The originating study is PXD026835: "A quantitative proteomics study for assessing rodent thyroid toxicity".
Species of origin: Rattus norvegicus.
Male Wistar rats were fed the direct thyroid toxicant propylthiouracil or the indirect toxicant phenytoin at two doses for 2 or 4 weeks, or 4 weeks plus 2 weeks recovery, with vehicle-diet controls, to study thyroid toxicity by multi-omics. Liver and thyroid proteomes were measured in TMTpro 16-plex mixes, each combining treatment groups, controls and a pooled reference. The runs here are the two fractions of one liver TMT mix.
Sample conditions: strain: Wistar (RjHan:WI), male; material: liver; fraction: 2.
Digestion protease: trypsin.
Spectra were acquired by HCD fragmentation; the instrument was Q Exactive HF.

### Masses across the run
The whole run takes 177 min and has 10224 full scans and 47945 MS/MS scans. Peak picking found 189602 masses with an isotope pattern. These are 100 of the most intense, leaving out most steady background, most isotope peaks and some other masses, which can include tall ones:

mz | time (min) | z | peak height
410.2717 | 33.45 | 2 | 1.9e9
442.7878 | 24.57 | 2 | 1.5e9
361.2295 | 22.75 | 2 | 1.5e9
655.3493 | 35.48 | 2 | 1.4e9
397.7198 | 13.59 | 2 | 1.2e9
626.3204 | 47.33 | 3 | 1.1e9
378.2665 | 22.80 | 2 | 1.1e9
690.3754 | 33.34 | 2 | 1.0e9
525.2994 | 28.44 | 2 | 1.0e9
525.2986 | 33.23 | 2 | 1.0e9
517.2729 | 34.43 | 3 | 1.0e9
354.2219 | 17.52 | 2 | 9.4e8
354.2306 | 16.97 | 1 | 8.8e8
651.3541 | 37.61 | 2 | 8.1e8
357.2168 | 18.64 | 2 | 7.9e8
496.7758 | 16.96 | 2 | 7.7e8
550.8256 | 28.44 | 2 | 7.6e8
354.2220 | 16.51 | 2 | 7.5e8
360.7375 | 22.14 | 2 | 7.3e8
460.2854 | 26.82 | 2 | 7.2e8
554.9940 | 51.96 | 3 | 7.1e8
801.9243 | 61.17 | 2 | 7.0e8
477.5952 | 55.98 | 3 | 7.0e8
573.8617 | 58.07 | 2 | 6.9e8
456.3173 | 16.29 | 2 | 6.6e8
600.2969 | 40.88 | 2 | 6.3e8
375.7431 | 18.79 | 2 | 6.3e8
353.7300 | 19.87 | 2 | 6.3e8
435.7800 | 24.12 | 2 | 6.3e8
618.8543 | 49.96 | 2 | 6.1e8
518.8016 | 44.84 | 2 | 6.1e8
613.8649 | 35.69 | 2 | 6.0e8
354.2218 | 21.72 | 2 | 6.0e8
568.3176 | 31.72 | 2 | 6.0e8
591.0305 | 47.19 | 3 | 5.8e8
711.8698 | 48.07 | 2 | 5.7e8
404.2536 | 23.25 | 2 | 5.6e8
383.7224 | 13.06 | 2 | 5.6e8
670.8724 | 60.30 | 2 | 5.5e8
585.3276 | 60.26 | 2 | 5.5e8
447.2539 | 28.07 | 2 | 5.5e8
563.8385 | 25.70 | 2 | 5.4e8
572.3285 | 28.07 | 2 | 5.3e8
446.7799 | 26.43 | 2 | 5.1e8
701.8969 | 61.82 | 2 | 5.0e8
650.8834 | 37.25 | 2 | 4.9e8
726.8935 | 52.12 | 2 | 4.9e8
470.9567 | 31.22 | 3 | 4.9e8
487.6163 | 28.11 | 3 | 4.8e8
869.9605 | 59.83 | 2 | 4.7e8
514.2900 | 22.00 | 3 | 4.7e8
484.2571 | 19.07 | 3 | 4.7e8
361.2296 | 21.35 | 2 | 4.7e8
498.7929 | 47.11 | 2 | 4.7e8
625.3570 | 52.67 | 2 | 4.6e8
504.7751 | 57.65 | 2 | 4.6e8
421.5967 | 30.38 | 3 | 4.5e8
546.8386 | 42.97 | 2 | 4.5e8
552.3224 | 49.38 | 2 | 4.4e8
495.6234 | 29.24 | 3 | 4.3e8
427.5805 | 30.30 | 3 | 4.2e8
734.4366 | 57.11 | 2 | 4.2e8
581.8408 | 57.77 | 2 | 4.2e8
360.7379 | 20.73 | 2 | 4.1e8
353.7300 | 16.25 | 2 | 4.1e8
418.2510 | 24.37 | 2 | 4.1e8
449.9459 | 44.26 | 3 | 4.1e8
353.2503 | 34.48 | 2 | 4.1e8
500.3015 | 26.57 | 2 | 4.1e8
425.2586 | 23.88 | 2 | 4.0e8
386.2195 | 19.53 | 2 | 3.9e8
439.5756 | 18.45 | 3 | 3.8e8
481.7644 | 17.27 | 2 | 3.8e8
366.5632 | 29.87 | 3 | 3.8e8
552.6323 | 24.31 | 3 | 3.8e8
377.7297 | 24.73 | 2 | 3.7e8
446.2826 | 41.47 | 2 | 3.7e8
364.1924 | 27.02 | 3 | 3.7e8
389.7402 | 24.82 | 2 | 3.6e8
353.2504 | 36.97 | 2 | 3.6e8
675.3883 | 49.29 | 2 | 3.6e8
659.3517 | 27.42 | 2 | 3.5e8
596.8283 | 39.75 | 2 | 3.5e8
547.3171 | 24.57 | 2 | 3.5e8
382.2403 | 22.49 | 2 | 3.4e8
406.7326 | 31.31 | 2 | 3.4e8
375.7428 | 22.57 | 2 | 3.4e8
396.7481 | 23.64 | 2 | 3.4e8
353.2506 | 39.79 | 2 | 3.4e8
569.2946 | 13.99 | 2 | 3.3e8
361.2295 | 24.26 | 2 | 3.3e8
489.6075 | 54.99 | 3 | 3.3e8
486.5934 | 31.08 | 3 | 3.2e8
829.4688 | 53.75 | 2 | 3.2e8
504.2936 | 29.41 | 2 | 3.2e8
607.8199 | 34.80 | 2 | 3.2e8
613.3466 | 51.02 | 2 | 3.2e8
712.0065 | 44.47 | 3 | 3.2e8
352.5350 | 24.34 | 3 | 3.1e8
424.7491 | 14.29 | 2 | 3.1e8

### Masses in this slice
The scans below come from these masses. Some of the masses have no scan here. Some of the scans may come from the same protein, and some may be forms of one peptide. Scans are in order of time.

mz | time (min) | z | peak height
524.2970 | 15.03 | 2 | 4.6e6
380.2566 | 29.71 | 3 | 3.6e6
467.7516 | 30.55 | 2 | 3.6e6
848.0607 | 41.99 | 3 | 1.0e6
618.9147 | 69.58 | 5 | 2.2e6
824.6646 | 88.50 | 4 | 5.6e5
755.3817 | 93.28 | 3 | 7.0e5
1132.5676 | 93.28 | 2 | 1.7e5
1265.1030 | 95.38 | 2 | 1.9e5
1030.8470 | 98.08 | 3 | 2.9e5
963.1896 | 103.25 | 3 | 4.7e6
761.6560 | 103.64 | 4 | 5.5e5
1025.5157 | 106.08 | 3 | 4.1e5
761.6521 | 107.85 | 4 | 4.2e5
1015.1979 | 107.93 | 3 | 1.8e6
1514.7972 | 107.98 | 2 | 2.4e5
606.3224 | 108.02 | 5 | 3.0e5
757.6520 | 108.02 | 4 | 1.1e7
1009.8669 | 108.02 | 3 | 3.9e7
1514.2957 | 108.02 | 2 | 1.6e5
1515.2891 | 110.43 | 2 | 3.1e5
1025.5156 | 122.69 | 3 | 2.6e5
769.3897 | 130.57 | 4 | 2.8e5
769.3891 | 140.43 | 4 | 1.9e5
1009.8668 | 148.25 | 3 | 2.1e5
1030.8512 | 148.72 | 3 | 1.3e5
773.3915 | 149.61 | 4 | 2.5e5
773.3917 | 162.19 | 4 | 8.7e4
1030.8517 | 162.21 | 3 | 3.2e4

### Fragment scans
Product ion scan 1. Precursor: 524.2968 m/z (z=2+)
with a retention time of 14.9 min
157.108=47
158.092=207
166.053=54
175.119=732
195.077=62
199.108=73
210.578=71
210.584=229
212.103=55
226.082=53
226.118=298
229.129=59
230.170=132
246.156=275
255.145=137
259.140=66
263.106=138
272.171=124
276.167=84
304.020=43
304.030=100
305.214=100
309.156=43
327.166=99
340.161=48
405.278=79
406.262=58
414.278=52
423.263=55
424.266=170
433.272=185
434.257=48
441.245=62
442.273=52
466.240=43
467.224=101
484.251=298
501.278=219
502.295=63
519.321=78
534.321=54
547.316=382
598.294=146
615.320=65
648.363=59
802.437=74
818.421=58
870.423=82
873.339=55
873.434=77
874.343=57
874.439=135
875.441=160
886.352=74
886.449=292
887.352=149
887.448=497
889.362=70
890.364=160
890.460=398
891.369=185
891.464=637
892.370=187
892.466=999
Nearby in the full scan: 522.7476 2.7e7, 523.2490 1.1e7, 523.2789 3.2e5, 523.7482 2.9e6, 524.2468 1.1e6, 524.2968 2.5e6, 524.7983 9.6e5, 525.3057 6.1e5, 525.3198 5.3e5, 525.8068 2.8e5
Proposed peptides: none found

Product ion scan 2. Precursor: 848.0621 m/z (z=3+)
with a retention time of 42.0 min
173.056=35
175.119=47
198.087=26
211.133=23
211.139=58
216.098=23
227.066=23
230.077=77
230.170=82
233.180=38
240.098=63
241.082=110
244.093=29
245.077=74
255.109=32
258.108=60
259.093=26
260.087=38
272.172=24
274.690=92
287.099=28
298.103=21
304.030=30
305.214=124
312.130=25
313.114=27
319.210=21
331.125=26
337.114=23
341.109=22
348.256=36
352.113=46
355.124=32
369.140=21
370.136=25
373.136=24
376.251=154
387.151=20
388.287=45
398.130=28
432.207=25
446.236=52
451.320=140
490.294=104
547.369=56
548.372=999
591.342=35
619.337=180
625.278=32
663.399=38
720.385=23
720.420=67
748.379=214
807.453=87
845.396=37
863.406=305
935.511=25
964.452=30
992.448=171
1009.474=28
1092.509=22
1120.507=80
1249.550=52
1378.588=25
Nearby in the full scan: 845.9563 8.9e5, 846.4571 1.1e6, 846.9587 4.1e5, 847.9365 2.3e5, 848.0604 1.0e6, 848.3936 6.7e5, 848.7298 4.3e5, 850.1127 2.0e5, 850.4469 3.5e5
Proposed peptides:
#1 [+304.2071]-ANEEDEQEEGGDGASGDPK[+304.2071]	0.99
Protein: 28 kDa heat- and acid-stable phosphoprotein (Pdap1, Q62785)
Marked peaks: 173.056 int. GD; 198.087 int. GAS-H2O; 216.098 int. GAS; 227.066 int. ED-H2O; 230.077 int. GGD; 240.098 int. EQ-H2O; 241.082 int. EE-H2O; 244.093 int. NE; 245.077 int. ED; 258.108 int. EQ; 259.093 int. EE; 260.087 int. SGD; 274.690 y2(2+); 287.099 int. GGDG; 305.214 intact tag; 331.125 int. DGAS; 348.256 a1; 355.124 int. NEE-H2O; 369.140 int. EQE-H2O; 373.136 int. NEE; 376.251 b1; 387.151 int. EQE; 451.320 y1; 490.294 b2; 548.372 y2; 591.342 a3; 619.337 b3; 663.399 y3; 720.385 a4; 720.420 y4; 748.379 b4; 807.453 y5; 845.396 b5-H2O; 863.406 b5; 935.511 y7; 964.452 a6; 992.448 b6; 1092.509 a7; 1120.507 b7; 1249.550 b8; 1378.588 b9

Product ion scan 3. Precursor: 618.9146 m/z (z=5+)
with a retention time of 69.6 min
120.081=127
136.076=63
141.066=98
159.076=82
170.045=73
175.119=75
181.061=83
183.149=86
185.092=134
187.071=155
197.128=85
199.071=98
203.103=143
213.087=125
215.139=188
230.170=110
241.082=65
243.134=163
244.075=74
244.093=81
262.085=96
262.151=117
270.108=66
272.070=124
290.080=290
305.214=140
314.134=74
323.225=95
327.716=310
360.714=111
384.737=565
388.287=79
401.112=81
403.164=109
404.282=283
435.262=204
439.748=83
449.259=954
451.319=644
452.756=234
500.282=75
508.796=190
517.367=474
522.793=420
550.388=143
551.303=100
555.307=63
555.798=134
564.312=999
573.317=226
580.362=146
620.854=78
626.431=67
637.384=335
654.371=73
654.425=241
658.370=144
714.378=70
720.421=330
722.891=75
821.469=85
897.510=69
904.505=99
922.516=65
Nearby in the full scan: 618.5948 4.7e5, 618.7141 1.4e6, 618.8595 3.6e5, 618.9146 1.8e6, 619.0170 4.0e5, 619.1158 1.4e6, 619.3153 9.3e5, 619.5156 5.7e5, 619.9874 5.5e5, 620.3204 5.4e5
Proposed peptides:
#1 [+304.2071]-VIHNEFTLGEEC[+57.0215]ELETM[+15.9949]TGEK[+304.2071]	0.90
Protein: Fatty acid-binding protein, liver (Fabp1, P02692)
Marked peaks: 120.081 F immonium; 141.066 int. TG-H2O; 159.076 int. TG; 187.071 int. GE; 197.128 int. TL-H2O; 215.139 int. TL; 243.134 int. EL; 244.093 int. NE; 262.085 int. EC[+57.0215]-CO; 272.070 int. EC[+57.0215]-H2O; 290.080 int. EC[+57.0215]; 305.214 intact tag; 327.716 b3(2+); 360.714 y4-H2O(2+); 384.737 b4(2+); 403.164 int. C[+57.0215]EL; 404.282 b1; 449.259 b5(2+); 451.319 y1; 517.367 b2; 522.793 b6(2+); 564.312 b7-H2O(2+); 573.317 b7(2+); 580.362 y2; 620.854 b8-H2O(2+); 626.431 a3; 637.384 y3; 654.425 b3; 658.370 b9(2+); 714.378 b10-NH3(2+); 720.421 y4-H2O; 722.891 b10(2+); 821.469 y5-CH4SO; 897.510 b5; 922.516 y6-CH4SO

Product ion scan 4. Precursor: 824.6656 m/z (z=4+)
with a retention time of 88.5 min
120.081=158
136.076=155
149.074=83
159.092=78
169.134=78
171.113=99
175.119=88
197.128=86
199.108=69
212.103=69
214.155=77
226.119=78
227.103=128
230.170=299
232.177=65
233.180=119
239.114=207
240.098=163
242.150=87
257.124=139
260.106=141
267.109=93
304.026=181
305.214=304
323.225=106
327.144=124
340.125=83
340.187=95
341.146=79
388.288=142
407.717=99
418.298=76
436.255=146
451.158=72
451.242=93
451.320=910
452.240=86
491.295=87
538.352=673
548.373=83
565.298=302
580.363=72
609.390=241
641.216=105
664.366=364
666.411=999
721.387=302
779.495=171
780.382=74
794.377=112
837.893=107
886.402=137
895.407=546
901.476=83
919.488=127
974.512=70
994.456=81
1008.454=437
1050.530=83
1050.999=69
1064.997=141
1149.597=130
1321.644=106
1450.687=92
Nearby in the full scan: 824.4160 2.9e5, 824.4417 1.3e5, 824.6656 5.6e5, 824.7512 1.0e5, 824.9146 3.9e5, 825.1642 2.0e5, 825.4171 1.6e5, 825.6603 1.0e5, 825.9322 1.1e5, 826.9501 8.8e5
Proposed peptides:
#1 [+304.2071]-MEVGPTMVGDEHSDPELMQQLGASK[+304.2071] as its M+1 isotope	0.99
Protein: GTP cyclohydrolase 1 feedback regulatory protein (Gchfr, P70552)
Marked peaks: 171.113 int. LG; 199.108 int. PT; 214.155 int. QL-CO; 227.103 int. PE; 239.114 int. EH-CO; 242.150 int. QL; 257.124 int. QQ; 260.106 int. MQ; 267.109 int. EH; 305.214 intact tag; 340.125 int. HSD; 340.187 int. PEL; 436.255 b1; 451.320 y1; 538.352 y2; 565.298 b2; 609.390 y3; 664.366 b3; 666.411 y4; 721.387 b4; 779.495 y5; 794.377 b12(2+); 837.893 b13(2+); 886.402 b14-H2O(2+); 895.407 b14(2+); 901.476 b6-H2O; 919.488 b6; 1008.454 b16(2+); 1050.530 b7; 1064.997 b17(2+); 1149.597 b8; 1321.644 b10; 1450.687 b11

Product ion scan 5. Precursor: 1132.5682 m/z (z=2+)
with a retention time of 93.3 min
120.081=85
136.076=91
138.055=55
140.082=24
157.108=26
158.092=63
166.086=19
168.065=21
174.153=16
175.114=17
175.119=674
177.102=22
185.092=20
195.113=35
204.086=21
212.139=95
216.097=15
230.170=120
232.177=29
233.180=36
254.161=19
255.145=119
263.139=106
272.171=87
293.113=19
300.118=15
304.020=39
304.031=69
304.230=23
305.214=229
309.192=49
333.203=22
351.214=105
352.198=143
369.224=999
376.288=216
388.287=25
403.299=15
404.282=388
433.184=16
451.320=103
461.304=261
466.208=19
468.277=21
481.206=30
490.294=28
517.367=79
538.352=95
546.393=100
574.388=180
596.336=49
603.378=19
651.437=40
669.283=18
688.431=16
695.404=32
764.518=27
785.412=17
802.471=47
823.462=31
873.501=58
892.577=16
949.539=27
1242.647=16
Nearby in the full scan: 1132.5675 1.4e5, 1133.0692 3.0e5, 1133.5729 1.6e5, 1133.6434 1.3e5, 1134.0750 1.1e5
Proposed peptides:
#1 [+304.2071]-VLGNNFYEYYVNDPPR	0.99
Protein: GTP cyclohydrolase 1 feedback regulatory protein (Gchfr, P70552)
Marked peaks: 120.081 F immonium; 136.076 Y immonium; 157.108 y1-H2O; 158.092 y1-NH3; 175.119 y1; 195.113 int. PP; 254.161 y2-H2O; 255.145 y2-NH3; 263.139 int. YV; 272.171 y2; 293.113 int. YE; 305.214 intact tag; 351.214 y3-H2O; 352.198 y3-NH3; 369.224 y3; 376.288 a1; 404.282 b1; 433.184 int. GNNF; 517.367 b2; 546.393 a3; 574.388 b3; 688.431 b4; 802.471 b5; 949.539 b6

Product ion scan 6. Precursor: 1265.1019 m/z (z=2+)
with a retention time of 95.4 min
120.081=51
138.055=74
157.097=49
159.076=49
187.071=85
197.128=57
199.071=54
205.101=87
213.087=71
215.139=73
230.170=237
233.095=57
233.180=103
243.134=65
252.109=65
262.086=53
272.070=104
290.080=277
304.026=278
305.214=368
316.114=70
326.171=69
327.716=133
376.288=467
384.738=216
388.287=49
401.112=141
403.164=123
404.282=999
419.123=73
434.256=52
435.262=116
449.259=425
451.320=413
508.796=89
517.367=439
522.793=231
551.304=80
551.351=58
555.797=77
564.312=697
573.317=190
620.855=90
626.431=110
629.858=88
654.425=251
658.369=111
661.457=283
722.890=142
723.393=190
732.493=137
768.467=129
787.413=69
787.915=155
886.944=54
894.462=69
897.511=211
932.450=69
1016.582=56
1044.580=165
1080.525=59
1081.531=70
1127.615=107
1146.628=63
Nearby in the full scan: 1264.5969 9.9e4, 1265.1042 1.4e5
Against scan 3, the neutral mass is about 561.35 Da lighter. Recurring here: that scan's b1, b2, b3, b5, b9(2+) and b10(2+).
Proposed peptides:
#1 [+304.2071]-VIHNEFTLGEEC[+57.0215]ELETM[+15.9949]TG	0.90
Protein: Fatty acid-binding protein, liver (Fabp1, P02692)
Marked peaks: 120.081 F immonium; 159.076 y2-H2O; 305.214 intact tag; 316.114 int. GEE; 376.288 a1; 401.112 int. EEC[+57.0215]-H2O; 403.164 int. C[+57.0215]EL; 404.282 b1; 419.123 int. EEC[+57.0215]; 517.367 b2; 626.431 a3; 654.425 b3; 658.369 b9(2+); 722.890 b10(2+); 723.393 b10(2+) M+1; 768.467 b4; 787.413 b11(2+); 897.511 b5; 1016.582 a6; 1044.580 b6; 1127.615 b7-H2O

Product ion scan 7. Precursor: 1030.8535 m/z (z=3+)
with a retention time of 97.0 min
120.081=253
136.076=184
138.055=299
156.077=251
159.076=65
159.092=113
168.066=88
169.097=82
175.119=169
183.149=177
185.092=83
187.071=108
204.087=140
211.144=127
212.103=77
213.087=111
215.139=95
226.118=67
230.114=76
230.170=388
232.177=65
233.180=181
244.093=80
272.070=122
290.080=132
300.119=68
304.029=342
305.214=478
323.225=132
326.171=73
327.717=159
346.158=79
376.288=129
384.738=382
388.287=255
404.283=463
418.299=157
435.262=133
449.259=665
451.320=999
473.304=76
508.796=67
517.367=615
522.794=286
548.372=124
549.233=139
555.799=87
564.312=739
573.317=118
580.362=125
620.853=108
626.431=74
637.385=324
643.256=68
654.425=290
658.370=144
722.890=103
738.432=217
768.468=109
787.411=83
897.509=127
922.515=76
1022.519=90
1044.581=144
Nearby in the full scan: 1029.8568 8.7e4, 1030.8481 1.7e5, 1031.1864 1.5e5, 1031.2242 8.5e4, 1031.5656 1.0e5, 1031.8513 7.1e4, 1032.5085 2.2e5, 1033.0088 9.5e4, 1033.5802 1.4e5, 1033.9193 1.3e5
The same neutral mass as scan 3, at another charge, but 27 min later. The peaks in common include that scan's b5(2+), b6(2+), b7(2+), b9(2+), b10(2+), y1, y2 and y3.
Proposed peptides:
#1 [+304.2071]-VIHNEFTLGEEC[+57.0215]ELETM[+15.9949]TGEK[+304.2071]	0.90
Protein: Fatty acid-binding protein, liver (Fabp1, P02692)
Marked peaks: 120.081 F immonium; 159.076 int. TG; 187.071 int. GE; 215.139 int. TL; 244.093 int. NE; 272.070 int. EC[+57.0215]-H2O; 290.080 int. EC[+57.0215]; 305.214 intact tag; 327.717 b3(2+); 376.288 a1; 384.738 b4(2+); 404.283 b1; 449.259 b5(2+); 451.320 y1; 517.367 b2; 522.794 b6(2+); 564.312 b7-H2O(2+); 573.317 b7(2+); 580.362 y2; 620.853 b8-H2O(2+); 626.431 a3; 637.385 y3; 654.425 b3; 658.370 b9(2+); 722.890 b10(2+); 738.432 y4; 768.468 b4; 787.411 b11(2+); 897.509 b5; 922.515 y6-CH4SO; 1044.581 b6

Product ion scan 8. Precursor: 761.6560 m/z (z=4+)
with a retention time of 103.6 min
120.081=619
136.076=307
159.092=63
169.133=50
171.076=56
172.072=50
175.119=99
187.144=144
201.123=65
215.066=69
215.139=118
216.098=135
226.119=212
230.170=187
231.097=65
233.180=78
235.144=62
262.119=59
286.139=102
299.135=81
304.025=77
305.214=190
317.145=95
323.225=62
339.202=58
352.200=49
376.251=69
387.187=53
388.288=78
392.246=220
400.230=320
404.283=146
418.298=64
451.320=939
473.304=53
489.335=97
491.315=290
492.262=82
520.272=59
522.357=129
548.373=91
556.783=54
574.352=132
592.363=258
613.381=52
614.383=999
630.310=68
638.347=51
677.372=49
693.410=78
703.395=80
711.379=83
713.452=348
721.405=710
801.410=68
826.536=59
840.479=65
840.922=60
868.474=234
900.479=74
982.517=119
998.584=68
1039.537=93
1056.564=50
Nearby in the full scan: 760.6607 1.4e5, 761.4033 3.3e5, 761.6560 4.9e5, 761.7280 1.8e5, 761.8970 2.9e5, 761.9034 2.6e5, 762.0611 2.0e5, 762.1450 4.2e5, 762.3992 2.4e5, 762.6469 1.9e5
Proposed peptides:
#1 [+304.2071]-SVTEFNGDTITNTM[+15.9949]TLGDIVYK[+304.2071]	0.90
Protein: Fatty acid-binding protein, liver (Fabp1, P02692)
Marked peaks: 120.081 F immonium; 136.076 Y immonium; 172.072 int. NG; 187.144 int. TI-CO; 201.123 int. VT; 215.139 int. TI; 216.098 int. TN; 231.097 int. TE; 262.119 int. FN; 286.139 int. LGD; 299.135 int. TNT-H2O; 305.214 intact tag; 317.145 int. TNT; 387.187 int. GDTI; 392.246 b1; 451.320 y1; 473.304 b2-H2O; 491.315 b2; 574.352 b3-H2O; 592.363 b3; 614.383 y2; 693.410 a4; 703.395 b4-H2O; 713.452 y3; 721.405 b4; 826.536 y4; 840.479 a5; 868.474 b5; 982.517 b6; 998.584 y6; 1039.537 b7

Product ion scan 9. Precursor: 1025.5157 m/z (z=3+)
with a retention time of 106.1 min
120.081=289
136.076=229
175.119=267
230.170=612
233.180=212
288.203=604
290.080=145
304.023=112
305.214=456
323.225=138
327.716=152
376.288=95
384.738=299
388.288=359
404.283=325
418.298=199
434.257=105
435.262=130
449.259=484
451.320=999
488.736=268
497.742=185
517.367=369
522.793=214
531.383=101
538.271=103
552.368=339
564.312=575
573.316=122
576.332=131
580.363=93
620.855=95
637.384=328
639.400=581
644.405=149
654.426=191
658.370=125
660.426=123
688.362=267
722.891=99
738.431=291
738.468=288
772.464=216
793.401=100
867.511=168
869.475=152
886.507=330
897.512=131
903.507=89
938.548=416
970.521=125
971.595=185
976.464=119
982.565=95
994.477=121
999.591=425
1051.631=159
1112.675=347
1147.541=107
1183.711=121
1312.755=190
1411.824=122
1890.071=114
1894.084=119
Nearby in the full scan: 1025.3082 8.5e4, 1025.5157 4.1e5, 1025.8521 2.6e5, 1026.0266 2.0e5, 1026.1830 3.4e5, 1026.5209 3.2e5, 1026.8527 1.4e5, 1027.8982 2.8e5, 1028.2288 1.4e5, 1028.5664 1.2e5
Relative to scan 3, the neutral mass is about 16.01 Da lighter. Shared peaks include scan 3's b5(2+), b6(2+), b7(2+), b9(2+), b10(2+), y1, y2 and y3.
Proposed peptides:
#1 [+304.2071]-VIHNEFTLGEEC[+57.0215]ELETMTGEK[+304.2071]	0.99
Protein: Fatty acid-binding protein, liver (Fabp1, P02692)
Marked peaks: 120.081 F immonium; 305.214 intact tag; 327.716 b3(2+); 376.288 a1; 384.738 b4(2+); 404.283 b1; 449.259 b5(2+); 451.320 y1; 517.367 b2; 522.793 b6(2+); 564.312 b7-H2O(2+); 573.316 b7(2+); 580.363 y2; 620.855 b8-H2O(2+); 637.384 y3; 654.426 b3; 658.370 b9(2+); 722.891 b10(2+); 738.431 y4; 869.475 y5; 897.512 b5; 970.521 y6

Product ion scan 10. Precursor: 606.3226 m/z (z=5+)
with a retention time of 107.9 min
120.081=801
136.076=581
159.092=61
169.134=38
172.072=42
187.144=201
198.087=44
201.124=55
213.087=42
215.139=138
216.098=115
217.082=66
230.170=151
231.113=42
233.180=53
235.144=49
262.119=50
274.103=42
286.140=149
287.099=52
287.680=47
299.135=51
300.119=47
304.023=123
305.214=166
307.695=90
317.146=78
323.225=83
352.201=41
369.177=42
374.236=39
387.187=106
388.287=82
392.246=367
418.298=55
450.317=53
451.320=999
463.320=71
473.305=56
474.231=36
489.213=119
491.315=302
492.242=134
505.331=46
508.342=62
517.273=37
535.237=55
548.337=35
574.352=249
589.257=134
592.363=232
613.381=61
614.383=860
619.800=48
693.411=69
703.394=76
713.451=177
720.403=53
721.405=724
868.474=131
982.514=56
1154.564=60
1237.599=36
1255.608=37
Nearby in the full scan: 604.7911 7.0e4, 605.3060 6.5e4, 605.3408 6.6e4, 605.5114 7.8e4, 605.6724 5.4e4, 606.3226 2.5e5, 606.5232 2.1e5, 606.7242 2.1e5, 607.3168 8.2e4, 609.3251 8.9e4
Against scan 8, this peptide measures about 16.02 Da lighter. Shared peaks include scan 8's b2, b3, b4, b5, b6, y1, y2 and y3.
Proposed peptides:
#1 [+304.2071]-SVTEFNGDTITNTMTLGDIVYK[+304.2071]	0.99
Protein: Fatty acid-binding protein, liver (Fabp1, P02692)
Marked peaks: 120.081 F immonium; 136.076 Y immonium; 172.072 int. NG; 187.144 int. TI-CO; 198.087 int. TN-H2O; 201.124 int. VT; 215.139 int. TI; 216.098 int. TN; 217.082 int. DT; 262.119 int. FN; 274.103 int. GDT; 286.140 int. LGD; 287.099 int. NGD; 299.135 int. TNT-H2O; 305.214 intact tag; 307.695 y2(2+); 317.146 int. TNT; 387.187 int. GDTI; 392.246 b1; 451.320 y1; 463.320 a2; 473.305 b2-H2O; 491.315 b2; 574.352 b3-H2O; 592.363 b3; 614.383 y2; 693.411 a4; 703.394 b4-H2O; 713.451 y3; 721.405 b4; 868.474 b5; 982.514 b6; 1154.564 b8; 1237.599 b9-H2O; 1255.608 b9

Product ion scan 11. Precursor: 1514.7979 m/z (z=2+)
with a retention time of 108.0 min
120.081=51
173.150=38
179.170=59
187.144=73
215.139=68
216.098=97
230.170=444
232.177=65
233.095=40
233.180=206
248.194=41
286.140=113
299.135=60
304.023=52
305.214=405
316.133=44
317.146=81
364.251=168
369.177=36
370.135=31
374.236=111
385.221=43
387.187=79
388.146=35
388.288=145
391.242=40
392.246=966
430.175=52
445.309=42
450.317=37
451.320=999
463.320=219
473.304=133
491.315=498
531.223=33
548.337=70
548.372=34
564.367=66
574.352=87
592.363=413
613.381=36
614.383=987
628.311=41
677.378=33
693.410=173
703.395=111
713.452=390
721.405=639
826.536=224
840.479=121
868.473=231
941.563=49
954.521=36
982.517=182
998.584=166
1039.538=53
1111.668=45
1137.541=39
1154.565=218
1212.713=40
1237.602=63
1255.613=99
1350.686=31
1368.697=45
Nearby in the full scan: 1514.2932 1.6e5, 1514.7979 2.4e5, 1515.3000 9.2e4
Proposed peptides:
#1 [+304.2071]-SVTEFNGDTITNTMTLGDIVYK[+304.2071] as its M+1 isotope	0.99
Protein: Fatty acid-binding protein, liver (Fabp1, P02692)
Marked peaks: 120.081 F immonium; 187.144 int. TI-CO; 215.139 int. TI; 216.098 int. TN; 233.095 int. TM; 286.140 int. LGD; 299.135 int. TNT-H2O; 305.214 intact tag; 317.146 int. TNT; 364.251 a1; 387.187 int. GDTI; 388.146 int. NGDT; 392.246 b1; 451.320 y1; 463.320 a2; 473.304 b2-H2O; 491.315 b2; 564.367 a3; 574.352 b3-H2O; 592.363 b3; 614.383 y2; 693.410 a4; 703.395 b4-H2O; 713.452 y3; 721.405 b4; 826.536 y4; 840.479 a5; 868.473 b5; 941.563 y5; 954.521 a6; 982.517 b6; 998.584 y6; 1039.538 b7; 1111.668 y7; 1137.541 b8-NH3; 1154.565 b8; 1212.713 y8; 1237.602 b9-H2O; 1255.613 b9; 1350.686 b10-H2O; 1368.697 b10

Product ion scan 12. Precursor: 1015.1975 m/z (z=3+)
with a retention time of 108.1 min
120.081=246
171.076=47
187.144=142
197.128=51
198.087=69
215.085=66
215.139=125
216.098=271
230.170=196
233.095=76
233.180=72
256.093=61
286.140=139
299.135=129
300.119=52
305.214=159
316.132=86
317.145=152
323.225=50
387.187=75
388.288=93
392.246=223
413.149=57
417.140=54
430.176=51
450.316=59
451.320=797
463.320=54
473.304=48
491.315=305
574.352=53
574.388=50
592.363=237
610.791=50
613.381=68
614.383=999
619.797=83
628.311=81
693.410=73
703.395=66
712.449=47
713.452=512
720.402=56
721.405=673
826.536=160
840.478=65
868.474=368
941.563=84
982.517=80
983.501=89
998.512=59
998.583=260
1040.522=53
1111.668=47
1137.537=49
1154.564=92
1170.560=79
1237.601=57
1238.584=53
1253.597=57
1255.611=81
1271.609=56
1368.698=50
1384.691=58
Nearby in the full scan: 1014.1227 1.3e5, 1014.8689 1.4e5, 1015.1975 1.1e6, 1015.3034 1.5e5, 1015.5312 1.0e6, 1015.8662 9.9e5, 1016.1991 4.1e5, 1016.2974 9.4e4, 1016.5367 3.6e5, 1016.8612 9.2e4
Same neutral mass as scan 8, in a different charge state, but 4 min later. The peaks in common include scan 8's b4, b5, b6, y1, y2, y3, y4 and y6.
Proposed peptides:
#1 [+304.2071]-SVTEFNGDTITNTM[+15.9949]TLGDIVYK[+304.2071]	0.99
Protein: Fatty acid-binding protein, liver (Fabp1, P02692)
Marked peaks: 120.081 F immonium; 187.144 int. TI-CO; 197.128 int. TI-H2O; 198.087 int. TN-H2O; 215.139 int. TI; 216.098 int. TN; 286.140 int. LGD; 299.135 int. TNT-H2O; 305.214 intact tag; 317.145 int. TNT; 387.187 int. GDTI; 392.246 b1; 451.320 y1; 463.320 a2; 473.304 b2-H2O; 491.315 b2; 574.352 b3-H2O; 592.363 b3; 614.383 y2; 693.410 a4; 703.395 b4-H2O; 713.452 y3; 721.405 b4; 826.536 y4; 840.478 a5; 868.474 b5; 941.563 y5; 982.517 b6; 998.583 y6; 1111.668 y7; 1137.537 b8-NH3; 1154.564 b8; 1237.601 b9-H2O; 1238.584 b9-NH3; 1255.611 b9; 1368.698 b10

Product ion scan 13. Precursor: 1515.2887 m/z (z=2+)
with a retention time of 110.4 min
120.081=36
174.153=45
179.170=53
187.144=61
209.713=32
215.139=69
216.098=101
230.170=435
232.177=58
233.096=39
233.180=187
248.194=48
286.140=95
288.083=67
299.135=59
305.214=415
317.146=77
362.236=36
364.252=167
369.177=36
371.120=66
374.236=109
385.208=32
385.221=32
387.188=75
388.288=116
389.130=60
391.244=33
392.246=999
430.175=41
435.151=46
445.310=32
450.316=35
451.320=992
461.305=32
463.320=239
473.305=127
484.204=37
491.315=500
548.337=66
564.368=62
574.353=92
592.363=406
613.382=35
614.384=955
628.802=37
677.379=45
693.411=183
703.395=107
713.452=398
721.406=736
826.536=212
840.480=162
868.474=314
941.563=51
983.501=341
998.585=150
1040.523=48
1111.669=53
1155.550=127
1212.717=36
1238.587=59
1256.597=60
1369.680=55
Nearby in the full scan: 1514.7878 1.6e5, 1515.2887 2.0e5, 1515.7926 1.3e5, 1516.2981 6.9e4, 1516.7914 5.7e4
Proposed peptides:
#1 [+304.2071]-SVTEFN[+0.9840]GDTITNTMTLGDIVYK[+304.2071] as its M+1 isotope	0.90
Protein: Fatty acid-binding protein, liver (Fabp1, P02692)
Marked peaks: 120.081 F immonium; 187.144 int. TI-CO; 215.139 int. TI; 216.098 int. TN; 233.096 int. TM; 286.140 int. LGD; 288.083 int. N[+0.9840]GD; 299.135 int. TNT-H2O; 305.214 intact tag; 317.146 int. TNT; 364.252 a1; 385.208 int. GDIV; 387.188 int. GDTI; 389.130 int. N[+0.9840]GDT; 392.246 b1; 435.151 int. FN[+0.9840]GD; 451.320 y1; 463.320 a2; 473.305 b2-H2O; 491.315 b2; 564.368 a3; 574.353 b3-H2O; 592.363 b3; 614.384 y2; 693.411 a4; 703.395 b4-H2O; 713.452 y3; 721.406 b4; 826.536 y4; 840.480 a5; 868.474 b5; 941.563 y5; 983.501 b6; 998.585 y6; 1040.523 b7; 1111.669 y7; 1155.550 b8; 1212.717 y8; 1238.587 b9-H2O; 1256.597 b9; 1369.680 b10

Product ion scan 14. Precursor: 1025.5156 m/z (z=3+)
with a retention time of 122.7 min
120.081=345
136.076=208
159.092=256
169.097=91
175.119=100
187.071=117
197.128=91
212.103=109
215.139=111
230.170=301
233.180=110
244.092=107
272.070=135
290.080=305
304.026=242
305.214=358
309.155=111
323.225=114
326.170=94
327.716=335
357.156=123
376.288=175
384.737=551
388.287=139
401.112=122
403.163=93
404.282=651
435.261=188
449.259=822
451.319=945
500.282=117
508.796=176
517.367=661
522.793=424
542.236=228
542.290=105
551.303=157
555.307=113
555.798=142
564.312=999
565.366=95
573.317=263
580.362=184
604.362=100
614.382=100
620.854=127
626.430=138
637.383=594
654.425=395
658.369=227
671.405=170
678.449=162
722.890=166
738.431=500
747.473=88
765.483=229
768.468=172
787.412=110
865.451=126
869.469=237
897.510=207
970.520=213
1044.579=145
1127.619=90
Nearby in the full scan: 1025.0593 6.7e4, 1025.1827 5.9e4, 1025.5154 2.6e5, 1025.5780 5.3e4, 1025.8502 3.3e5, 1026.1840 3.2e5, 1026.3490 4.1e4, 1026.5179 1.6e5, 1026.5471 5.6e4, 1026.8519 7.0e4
The same precursor as scan 9, but 17 min later. The peaks in common include that scan's b9(2+), b10(2+), y1, y2, y3, y4, y5 and y6.
Proposed peptides:
#1 [+304.2071]-VIHNEFTLGEEC[+57.0215]ELETMTGEK[+304.2071]	0.99
Protein: Fatty acid-binding protein, liver (Fabp1, P02692)
Marked peaks: 120.081 F immonium; 187.071 int. GE; 197.128 int. TL-H2O; 215.139 int. TL; 244.092 int. NE; 272.070 int. EC[+57.0215]-H2O; 290.080 int. EC[+57.0215]; 305.214 intact tag; 327.716 b3(2+); 376.288 a1; 384.737 b4(2+); 403.163 int. C[+57.0215]EL; 404.282 b1; 449.259 b5(2+); 451.319 y1; 517.367 b2; 522.793 b6(2+); 564.312 b7-H2O(2+); 573.317 b7(2+); 580.362 y2; 620.854 b8-H2O(2+); 626.430 a3; 637.383 y3; 654.425 b3; 658.369 b9(2+); 722.890 b10(2+); 738.431 y4; 768.468 b4; 787.412 b11(2+); 869.469 y5; 897.510 b5; 970.520 y6; 1044.579 b6; 1127.619 b7-H2O

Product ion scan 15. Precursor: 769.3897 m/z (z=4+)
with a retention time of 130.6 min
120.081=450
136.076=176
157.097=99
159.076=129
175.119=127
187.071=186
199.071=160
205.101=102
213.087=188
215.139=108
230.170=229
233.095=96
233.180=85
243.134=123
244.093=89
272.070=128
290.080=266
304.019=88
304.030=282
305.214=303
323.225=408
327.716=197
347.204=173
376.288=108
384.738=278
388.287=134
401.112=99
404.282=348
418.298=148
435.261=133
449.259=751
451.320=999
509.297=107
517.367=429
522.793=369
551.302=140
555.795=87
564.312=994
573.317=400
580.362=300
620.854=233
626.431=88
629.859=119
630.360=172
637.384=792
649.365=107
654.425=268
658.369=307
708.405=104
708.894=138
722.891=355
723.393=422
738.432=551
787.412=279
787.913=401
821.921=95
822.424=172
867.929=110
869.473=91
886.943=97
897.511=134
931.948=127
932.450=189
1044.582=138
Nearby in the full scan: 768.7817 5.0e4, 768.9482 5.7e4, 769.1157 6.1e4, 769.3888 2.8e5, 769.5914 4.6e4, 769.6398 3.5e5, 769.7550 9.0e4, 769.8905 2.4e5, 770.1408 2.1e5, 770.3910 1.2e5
Same neutral mass as scan 9, in a different charge state, but 24 min later. Recurring here: that scan's b7(2+), b9(2+), b10(2+), y1, y2, y3, y4 and y5.
Proposed peptides:
#1 [+304.2071]-VIHNEFTLGEEC[+57.0215]ELETMTGEK[+304.2071]	0.99
Protein: Fatty acid-binding protein, liver (Fabp1, P02692)
Marked peaks: 120.081 F immonium; 159.076 int. TG; 187.071 int. GE; 205.101 int. TM-CO; 215.139 int. TL; 233.095 int. TM; 243.134 int. EL; 244.093 int. NE; 272.070 int. EC[+57.0215]-H2O; 290.080 int. EC[+57.0215]; 305.214 intact tag; 327.716 b3(2+); 376.288 a1; 384.738 b4(2+); 404.282 b1; 449.259 b5(2+); 451.320 y1; 517.367 b2; 522.793 b6(2+); 564.312 b7-H2O(2+); 573.317 b7(2+); 580.362 y2; 620.854 b8-H2O(2+); 626.431 a3; 629.859 b8(2+); 630.360 b8(2+) M+1; 637.384 y3; 649.365 b9-H2O(2+); 654.425 b3; 658.369 b9(2+); 722.891 b10(2+); 723.393 b10(2+) M+1; 738.432 y4; 787.412 b11(2+); 787.913 b11(2+) M+1; 869.473 y5; 897.511 b5; 931.948 b13(2+); 932.450 b13(2+) M+1; 1044.582 b6

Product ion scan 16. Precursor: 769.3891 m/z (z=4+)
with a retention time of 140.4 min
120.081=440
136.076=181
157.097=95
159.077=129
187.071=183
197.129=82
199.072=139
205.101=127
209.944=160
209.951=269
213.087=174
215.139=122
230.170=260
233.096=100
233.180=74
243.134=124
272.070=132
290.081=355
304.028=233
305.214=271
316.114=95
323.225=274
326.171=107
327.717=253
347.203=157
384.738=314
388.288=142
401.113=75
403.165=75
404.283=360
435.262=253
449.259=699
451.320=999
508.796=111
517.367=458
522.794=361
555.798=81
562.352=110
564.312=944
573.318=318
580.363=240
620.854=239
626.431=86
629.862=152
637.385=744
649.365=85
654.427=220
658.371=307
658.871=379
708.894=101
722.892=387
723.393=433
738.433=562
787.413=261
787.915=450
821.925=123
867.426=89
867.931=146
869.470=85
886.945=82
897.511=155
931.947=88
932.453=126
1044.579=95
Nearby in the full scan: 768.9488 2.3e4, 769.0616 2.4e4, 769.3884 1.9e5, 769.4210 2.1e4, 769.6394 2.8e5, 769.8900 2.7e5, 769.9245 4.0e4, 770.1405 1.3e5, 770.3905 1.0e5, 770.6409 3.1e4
Same neutral mass as scan 9, in a different charge state, but 34 min later. Shared peaks include that scan's b7(2+), b9(2+), b10(2+), y1, y2, y3, y4 and y5.
Proposed peptides:
#1 [+304.2071]-VIHNEFTLGEEC[+57.0215]ELETMTGEK[+304.2071]	0.99
Protein: Fatty acid-binding protein, liver (Fabp1, P02692)
Marked peaks: 120.081 F immonium; 159.077 int. TG; 187.071 int. GE; 197.129 int. TL-H2O; 205.101 int. TM-CO; 215.139 int. TL; 233.096 int. TM; 243.134 int. EL; 272.070 int. EC[+57.0215]-H2O; 290.081 int. EC[+57.0215]; 305.214 intact tag; 316.114 int. GEE; 327.717 b3(2+); 384.738 b4(2+); 403.165 int. C[+57.0215]EL; 404.283 b1; 449.259 b5(2+); 451.320 y1; 517.367 b2; 522.794 b6(2+); 562.352 y2-H2O; 564.312 b7-H2O(2+); 573.318 b7(2+); 580.363 y2; 620.854 b8-H2O(2+); 626.431 a3; 629.862 b8(2+); 637.385 y3; 649.365 b9-H2O(2+); 654.427 b3; 658.371 b9(2+); 658.871 b9(2+) M+1; 722.892 b10(2+); 723.393 b10(2+) M+1; 738.433 y4; 787.413 b11(2+); 787.915 b11(2+) M+1; 867.426 b12(2+); 867.931 b12(2+) M+1; 869.470 y5; 897.511 b5; 931.947 b13(2+); 932.453 b13(2+) M+1; 1044.579 b6

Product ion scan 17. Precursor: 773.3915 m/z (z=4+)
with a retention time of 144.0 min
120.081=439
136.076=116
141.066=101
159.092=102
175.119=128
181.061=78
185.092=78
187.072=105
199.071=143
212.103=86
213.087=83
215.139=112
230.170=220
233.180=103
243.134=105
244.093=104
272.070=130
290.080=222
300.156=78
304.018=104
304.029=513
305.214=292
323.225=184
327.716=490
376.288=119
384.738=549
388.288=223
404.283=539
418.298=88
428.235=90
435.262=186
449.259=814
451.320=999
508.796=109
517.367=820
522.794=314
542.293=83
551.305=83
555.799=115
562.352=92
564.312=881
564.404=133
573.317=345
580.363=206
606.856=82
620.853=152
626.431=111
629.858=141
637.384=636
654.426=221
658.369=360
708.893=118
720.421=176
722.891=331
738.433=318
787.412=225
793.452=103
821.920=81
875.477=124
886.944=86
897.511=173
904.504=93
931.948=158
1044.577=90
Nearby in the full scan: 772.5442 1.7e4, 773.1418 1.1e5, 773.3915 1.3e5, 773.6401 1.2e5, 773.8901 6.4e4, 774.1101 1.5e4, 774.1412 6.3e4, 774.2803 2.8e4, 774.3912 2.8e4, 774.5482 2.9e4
Same neutral mass as scan 3, in a different charge state, but 74 min later. The peaks in common include that scan's b5(2+), b6(2+), b7(2+), b9(2+), b10(2+), y1, y2 and y3.
Proposed peptides:
#1 [+304.2071]-VIHNEFTLGEEC[+57.0215]ELETM[+15.9949]TGEK[+304.2071]	0.90
Protein: Fatty acid-binding protein, liver (Fabp1, P02692)
Marked peaks: 120.081 F immonium; 187.072 int. GE; 215.139 int. TL; 243.134 int. EL; 244.093 int. NE; 272.070 int. EC[+57.0215]-H2O; 290.080 int. EC[+57.0215]; 300.156 int. LGE; 305.214 intact tag; 327.716 b3(2+); 376.288 a1; 384.738 b4(2+); 404.283 b1; 449.259 b5(2+); 451.320 y1; 517.367 b2; 522.794 b6(2+); 562.352 y2-H2O; 564.312 b7-H2O(2+); 573.317 b7(2+); 580.363 y2; 620.853 b8-H2O(2+); 626.431 a3; 629.858 b8(2+); 637.384 y3; 654.426 b3; 658.369 b9(2+); 720.421 y4-H2O; 722.891 b10(2+); 738.433 y4; 787.412 b11(2+); 897.511 b5; 931.948 b13(2+); 1044.577 b6

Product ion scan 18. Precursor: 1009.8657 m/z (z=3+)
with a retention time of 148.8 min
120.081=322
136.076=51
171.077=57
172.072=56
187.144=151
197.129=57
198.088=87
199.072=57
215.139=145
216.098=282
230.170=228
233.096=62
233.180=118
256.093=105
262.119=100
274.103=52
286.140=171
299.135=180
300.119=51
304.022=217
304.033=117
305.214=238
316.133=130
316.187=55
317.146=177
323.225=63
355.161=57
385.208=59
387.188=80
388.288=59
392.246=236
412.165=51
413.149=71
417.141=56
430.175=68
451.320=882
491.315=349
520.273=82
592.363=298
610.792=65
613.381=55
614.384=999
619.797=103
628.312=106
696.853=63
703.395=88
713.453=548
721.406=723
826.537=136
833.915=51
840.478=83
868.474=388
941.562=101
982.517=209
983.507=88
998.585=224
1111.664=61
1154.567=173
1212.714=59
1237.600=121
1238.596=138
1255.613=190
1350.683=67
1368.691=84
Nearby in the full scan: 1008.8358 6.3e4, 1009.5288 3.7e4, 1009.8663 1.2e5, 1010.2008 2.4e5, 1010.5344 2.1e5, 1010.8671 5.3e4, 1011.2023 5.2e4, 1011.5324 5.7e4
The same neutral mass as scan 10, at another charge, but 41 min later. The peaks in common include that scan's b4, b5, b6, b8, b9, y1, y2 and y3.
Proposed peptides:
#1 [+304.2071]-SVTEFNGDTITNTMTLGDIVYK[+304.2071]	0.99
Protein: Fatty acid-binding protein, liver (Fabp1, P02692)
Marked peaks: 120.081 F immonium; 136.076 Y immonium; 172.072 int. NG; 187.144 int. TI-CO; 197.129 int. TI-H2O; 198.088 int. TN-H2O; 215.139 int. TI; 216.098 int. TN; 233.096 int. TM; 256.093 int. GDT-H2O; 262.119 int. FN; 274.103 int. GDT; 286.140 int. LGD; 299.135 int. TNT-H2O; 305.214 intact tag; 316.187 int. TIT; 317.146 int. TNT; 385.208 int. GDIV; 387.188 int. GDTI; 392.246 b1; 451.320 y1; 491.315 b2; 592.363 b3; 614.384 y2; 703.395 b4-H2O; 713.453 y3; 721.406 b4; 826.537 y4; 840.478 a5; 868.474 b5; 941.562 y5; 982.517 b6; 998.585 y6; 1111.664 y7; 1154.567 b8; 1212.714 y8; 1237.600 b9-H2O; 1238.596 b9-NH3; 1255.613 b9; 1350.683 b10-H2O; 1368.691 b10

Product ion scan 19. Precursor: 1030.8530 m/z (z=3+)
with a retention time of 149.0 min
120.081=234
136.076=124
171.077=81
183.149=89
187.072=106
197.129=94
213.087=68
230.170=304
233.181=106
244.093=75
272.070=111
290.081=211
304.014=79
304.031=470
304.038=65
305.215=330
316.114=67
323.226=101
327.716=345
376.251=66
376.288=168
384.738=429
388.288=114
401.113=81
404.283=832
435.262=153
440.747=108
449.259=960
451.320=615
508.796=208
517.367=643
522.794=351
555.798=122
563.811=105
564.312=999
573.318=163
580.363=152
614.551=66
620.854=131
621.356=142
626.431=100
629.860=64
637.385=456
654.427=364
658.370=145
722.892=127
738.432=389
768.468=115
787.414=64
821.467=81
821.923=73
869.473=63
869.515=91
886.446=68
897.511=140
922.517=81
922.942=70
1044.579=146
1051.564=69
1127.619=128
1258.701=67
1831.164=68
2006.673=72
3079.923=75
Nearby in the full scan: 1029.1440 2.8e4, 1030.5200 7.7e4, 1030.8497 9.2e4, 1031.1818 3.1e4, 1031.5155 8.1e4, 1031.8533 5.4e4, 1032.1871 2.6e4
The same neutral mass as scan 17, at another charge, but 5 min later. Shared peaks include scan 17's b8(2+), b9(2+), b10(2+), b11(2+), y1, y2, y3 and y4.
Proposed peptides:
#1 [+304.2071]-VIHNEFTLGEEC[+57.0215]ELETM[+15.9949]TGEK[+304.2071]	0.90
Protein: Fatty acid-binding protein, liver (Fabp1, P02692)
Marked peaks: 120.081 F immonium; 187.072 int. GE; 244.093 int. NE; 272.070 int. EC[+57.0215]-H2O; 290.081 int. EC[+57.0215]; 305.215 intact tag; 316.114 int. GEE; 327.716 b3(2+); 376.288 a1; 384.738 b4(2+); 404.283 b1; 440.747 b5-NH3(2+); 449.259 b5(2+); 451.320 y1; 517.367 b2; 522.794 b6(2+); 564.312 b7-H2O(2+); 573.318 b7(2+); 580.363 y2; 620.854 b8-H2O(2+); 621.356 b8-H2O(2+) M+1; 626.431 a3; 629.860 b8(2+); 637.385 y3; 654.427 b3; 658.370 b9(2+); 722.892 b10(2+); 738.432 y4; 768.468 b4; 787.414 b11(2+); 821.467 y5-CH4SO; 869.515 a5; 897.511 b5; 922.517 y6-CH4SO; 922.942 b13-H2O(2+); 1044.579 b6; 1051.564 y7-CH4SO; 1127.619 b7-H2O; 1258.701 b8

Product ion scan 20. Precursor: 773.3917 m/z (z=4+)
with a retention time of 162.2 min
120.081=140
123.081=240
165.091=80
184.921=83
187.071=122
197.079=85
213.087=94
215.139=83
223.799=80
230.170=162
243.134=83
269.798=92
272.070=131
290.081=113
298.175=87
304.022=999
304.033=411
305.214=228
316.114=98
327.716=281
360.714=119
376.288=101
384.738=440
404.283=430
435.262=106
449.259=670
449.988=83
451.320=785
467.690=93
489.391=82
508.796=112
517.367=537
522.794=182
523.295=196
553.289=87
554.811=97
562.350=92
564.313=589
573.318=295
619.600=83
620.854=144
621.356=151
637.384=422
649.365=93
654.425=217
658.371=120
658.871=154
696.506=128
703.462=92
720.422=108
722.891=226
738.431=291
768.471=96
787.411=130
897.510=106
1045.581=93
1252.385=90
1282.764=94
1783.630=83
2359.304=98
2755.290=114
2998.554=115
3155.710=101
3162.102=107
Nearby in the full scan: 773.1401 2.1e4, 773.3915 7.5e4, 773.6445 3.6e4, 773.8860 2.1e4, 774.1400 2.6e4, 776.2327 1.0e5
Same neutral mass as scan 19, at another charge, but 13 min later. Shared peaks include that scan's b6(2+), b7(2+), b9(2+), b10(2+), b11(2+), y1, y3 and y4.
Proposed peptides:
#1 [+304.2071]-VIHNEFTLGEEC[+57.0215]ELETM[+15.9949]TGEK[+304.2071]	0.90
Protein: Fatty acid-binding protein, liver (Fabp1, P02692)
Marked peaks: 120.081 F immonium; 187.071 int. GE; 215.139 int. TL; 243.134 int. EL; 272.070 int. EC[+57.0215]-H2O; 290.081 int. EC[+57.0215]; 305.214 intact tag; 316.114 int. GEE; 327.716 b3(2+); 360.714 y4-H2O(2+); 376.288 a1; 384.738 b4(2+); 404.283 b1; 449.259 b5(2+); 451.320 y1; 517.367 b2; 522.794 b6(2+); 523.295 b6(2+) M+1; 562.350 y2-H2O; 564.313 b7-H2O(2+); 573.318 b7(2+); 620.854 b8-H2O(2+); 621.356 b8-H2O(2+) M+1; 637.384 y3; 649.365 b9-H2O(2+); 654.425 b3; 658.371 b9(2+); 658.871 b9(2+) M+1; 720.422 y4-H2O; 722.891 b10(2+); 738.431 y4; 768.471 b4; 787.411 b11(2+); 897.510 b5

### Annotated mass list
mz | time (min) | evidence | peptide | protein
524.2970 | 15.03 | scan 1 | no label | -
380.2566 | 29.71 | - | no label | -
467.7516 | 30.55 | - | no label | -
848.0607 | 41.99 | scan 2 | [+304.2071]-ANEEDEQEEGGDGASGDPK[+304.2071] | Pdap1
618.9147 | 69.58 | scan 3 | [+304.2071]-VIHNEFTLGEEC[+57.0215]ELETM[+15.9949]TGEK[+304.2071] | Fabp1
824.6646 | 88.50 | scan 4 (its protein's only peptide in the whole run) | [+304.2071]-MEVGPTMVGDEHSDPELMQQLGASK[+304.2071] as its M+1 isotope | Gchfr (rests on one peptide)
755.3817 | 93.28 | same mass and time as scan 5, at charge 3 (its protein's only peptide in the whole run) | [+304.2071]-VLGNNFYEYYVNDPPR | Gchfr (rests on one peptide)
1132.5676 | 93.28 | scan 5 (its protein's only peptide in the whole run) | [+304.2071]-VLGNNFYEYYVNDPPR | Gchfr (rests on one peptide)
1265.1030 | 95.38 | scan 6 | [+304.2071]-VIHNEFTLGEEC[+57.0215]ELETM[+15.9949]TG | Fabp1
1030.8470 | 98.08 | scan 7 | [+304.2071]-VIHNEFTLGEEC[+57.0215]ELETM[+15.9949]TGEK[+304.2071] | Fabp1
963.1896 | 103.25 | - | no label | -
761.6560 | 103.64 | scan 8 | [+304.2071]-SVTEFNGDTITNTM[+15.9949]TLGDIVYK[+304.2071] | Fabp1
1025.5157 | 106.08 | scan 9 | [+304.2071]-VIHNEFTLGEEC[+57.0215]ELETMTGEK[+304.2071] | Fabp1
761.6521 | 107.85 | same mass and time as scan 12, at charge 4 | [+304.2071]-SVTEFNGDTITNTM[+15.9949]TLGDIVYK[+304.2071] | Fabp1
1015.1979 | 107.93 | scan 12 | [+304.2071]-SVTEFNGDTITNTM[+15.9949]TLGDIVYK[+304.2071] | Fabp1
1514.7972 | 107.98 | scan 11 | [+304.2071]-SVTEFNGDTITNTMTLGDIVYK[+304.2071] as its M+1 isotope | Fabp1
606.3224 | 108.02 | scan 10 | [+304.2071]-SVTEFNGDTITNTMTLGDIVYK[+304.2071] | Fabp1
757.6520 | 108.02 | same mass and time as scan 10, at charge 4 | [+304.2071]-SVTEFNGDTITNTMTLGDIVYK[+304.2071] | Fabp1
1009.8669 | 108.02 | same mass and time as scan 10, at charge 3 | [+304.2071]-SVTEFNGDTITNTMTLGDIVYK[+304.2071] | Fabp1
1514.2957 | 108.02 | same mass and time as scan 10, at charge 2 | [+304.2071]-SVTEFNGDTITNTMTLGDIVYK[+304.2071] | Fabp1
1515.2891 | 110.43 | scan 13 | [+304.2071]-SVTEFN[+0.9840]GDTITNTMTLGDIVYK[+304.2071] as its M+1 isotope | Fabp1
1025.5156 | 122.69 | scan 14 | [+304.2071]-VIHNEFTLGEEC[+57.0215]ELETMTGEK[+304.2071] | Fabp1
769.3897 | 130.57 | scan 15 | [+304.2071]-VIHNEFTLGEEC[+57.0215]ELETMTGEK[+304.2071] | Fabp1
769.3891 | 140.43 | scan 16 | [+304.2071]-VIHNEFTLGEEC[+57.0215]ELETMTGEK[+304.2071] | Fabp1
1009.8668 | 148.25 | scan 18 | [+304.2071]-SVTEFNGDTITNTMTLGDIVYK[+304.2071] | Fabp1
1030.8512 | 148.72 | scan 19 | [+304.2071]-VIHNEFTLGEEC[+57.0215]ELETM[+15.9949]TGEK[+304.2071] | Fabp1
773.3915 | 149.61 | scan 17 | [+304.2071]-VIHNEFTLGEEC[+57.0215]ELETM[+15.9949]TGEK[+304.2071] | Fabp1
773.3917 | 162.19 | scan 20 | [+304.2071]-VIHNEFTLGEEC[+57.0215]ELETM[+15.9949]TGEK[+304.2071] | Fabp1
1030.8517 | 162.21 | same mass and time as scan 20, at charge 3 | [+304.2071]-VIHNEFTLGEEC[+57.0215]ELETM[+15.9949]TGEK[+304.2071] | Fabp1

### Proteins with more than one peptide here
- Scans 3, 6, 7, 8, 9, 10, 11, 12, 13, 14, 15, 16, 17, 18, 19 and 20: 3 peptides of Fatty acid-binding protein, liver (Fabp1, P02692). These scans cover residues 58-78 and 100-121 of its 127 residues.
- Scans 4 and 5: 2 peptides of GTP cyclohydrolase 1 feedback regulatory protein (Gchfr, P70552). These scans cover residues 12-36 and 39-54 of its 84 residues.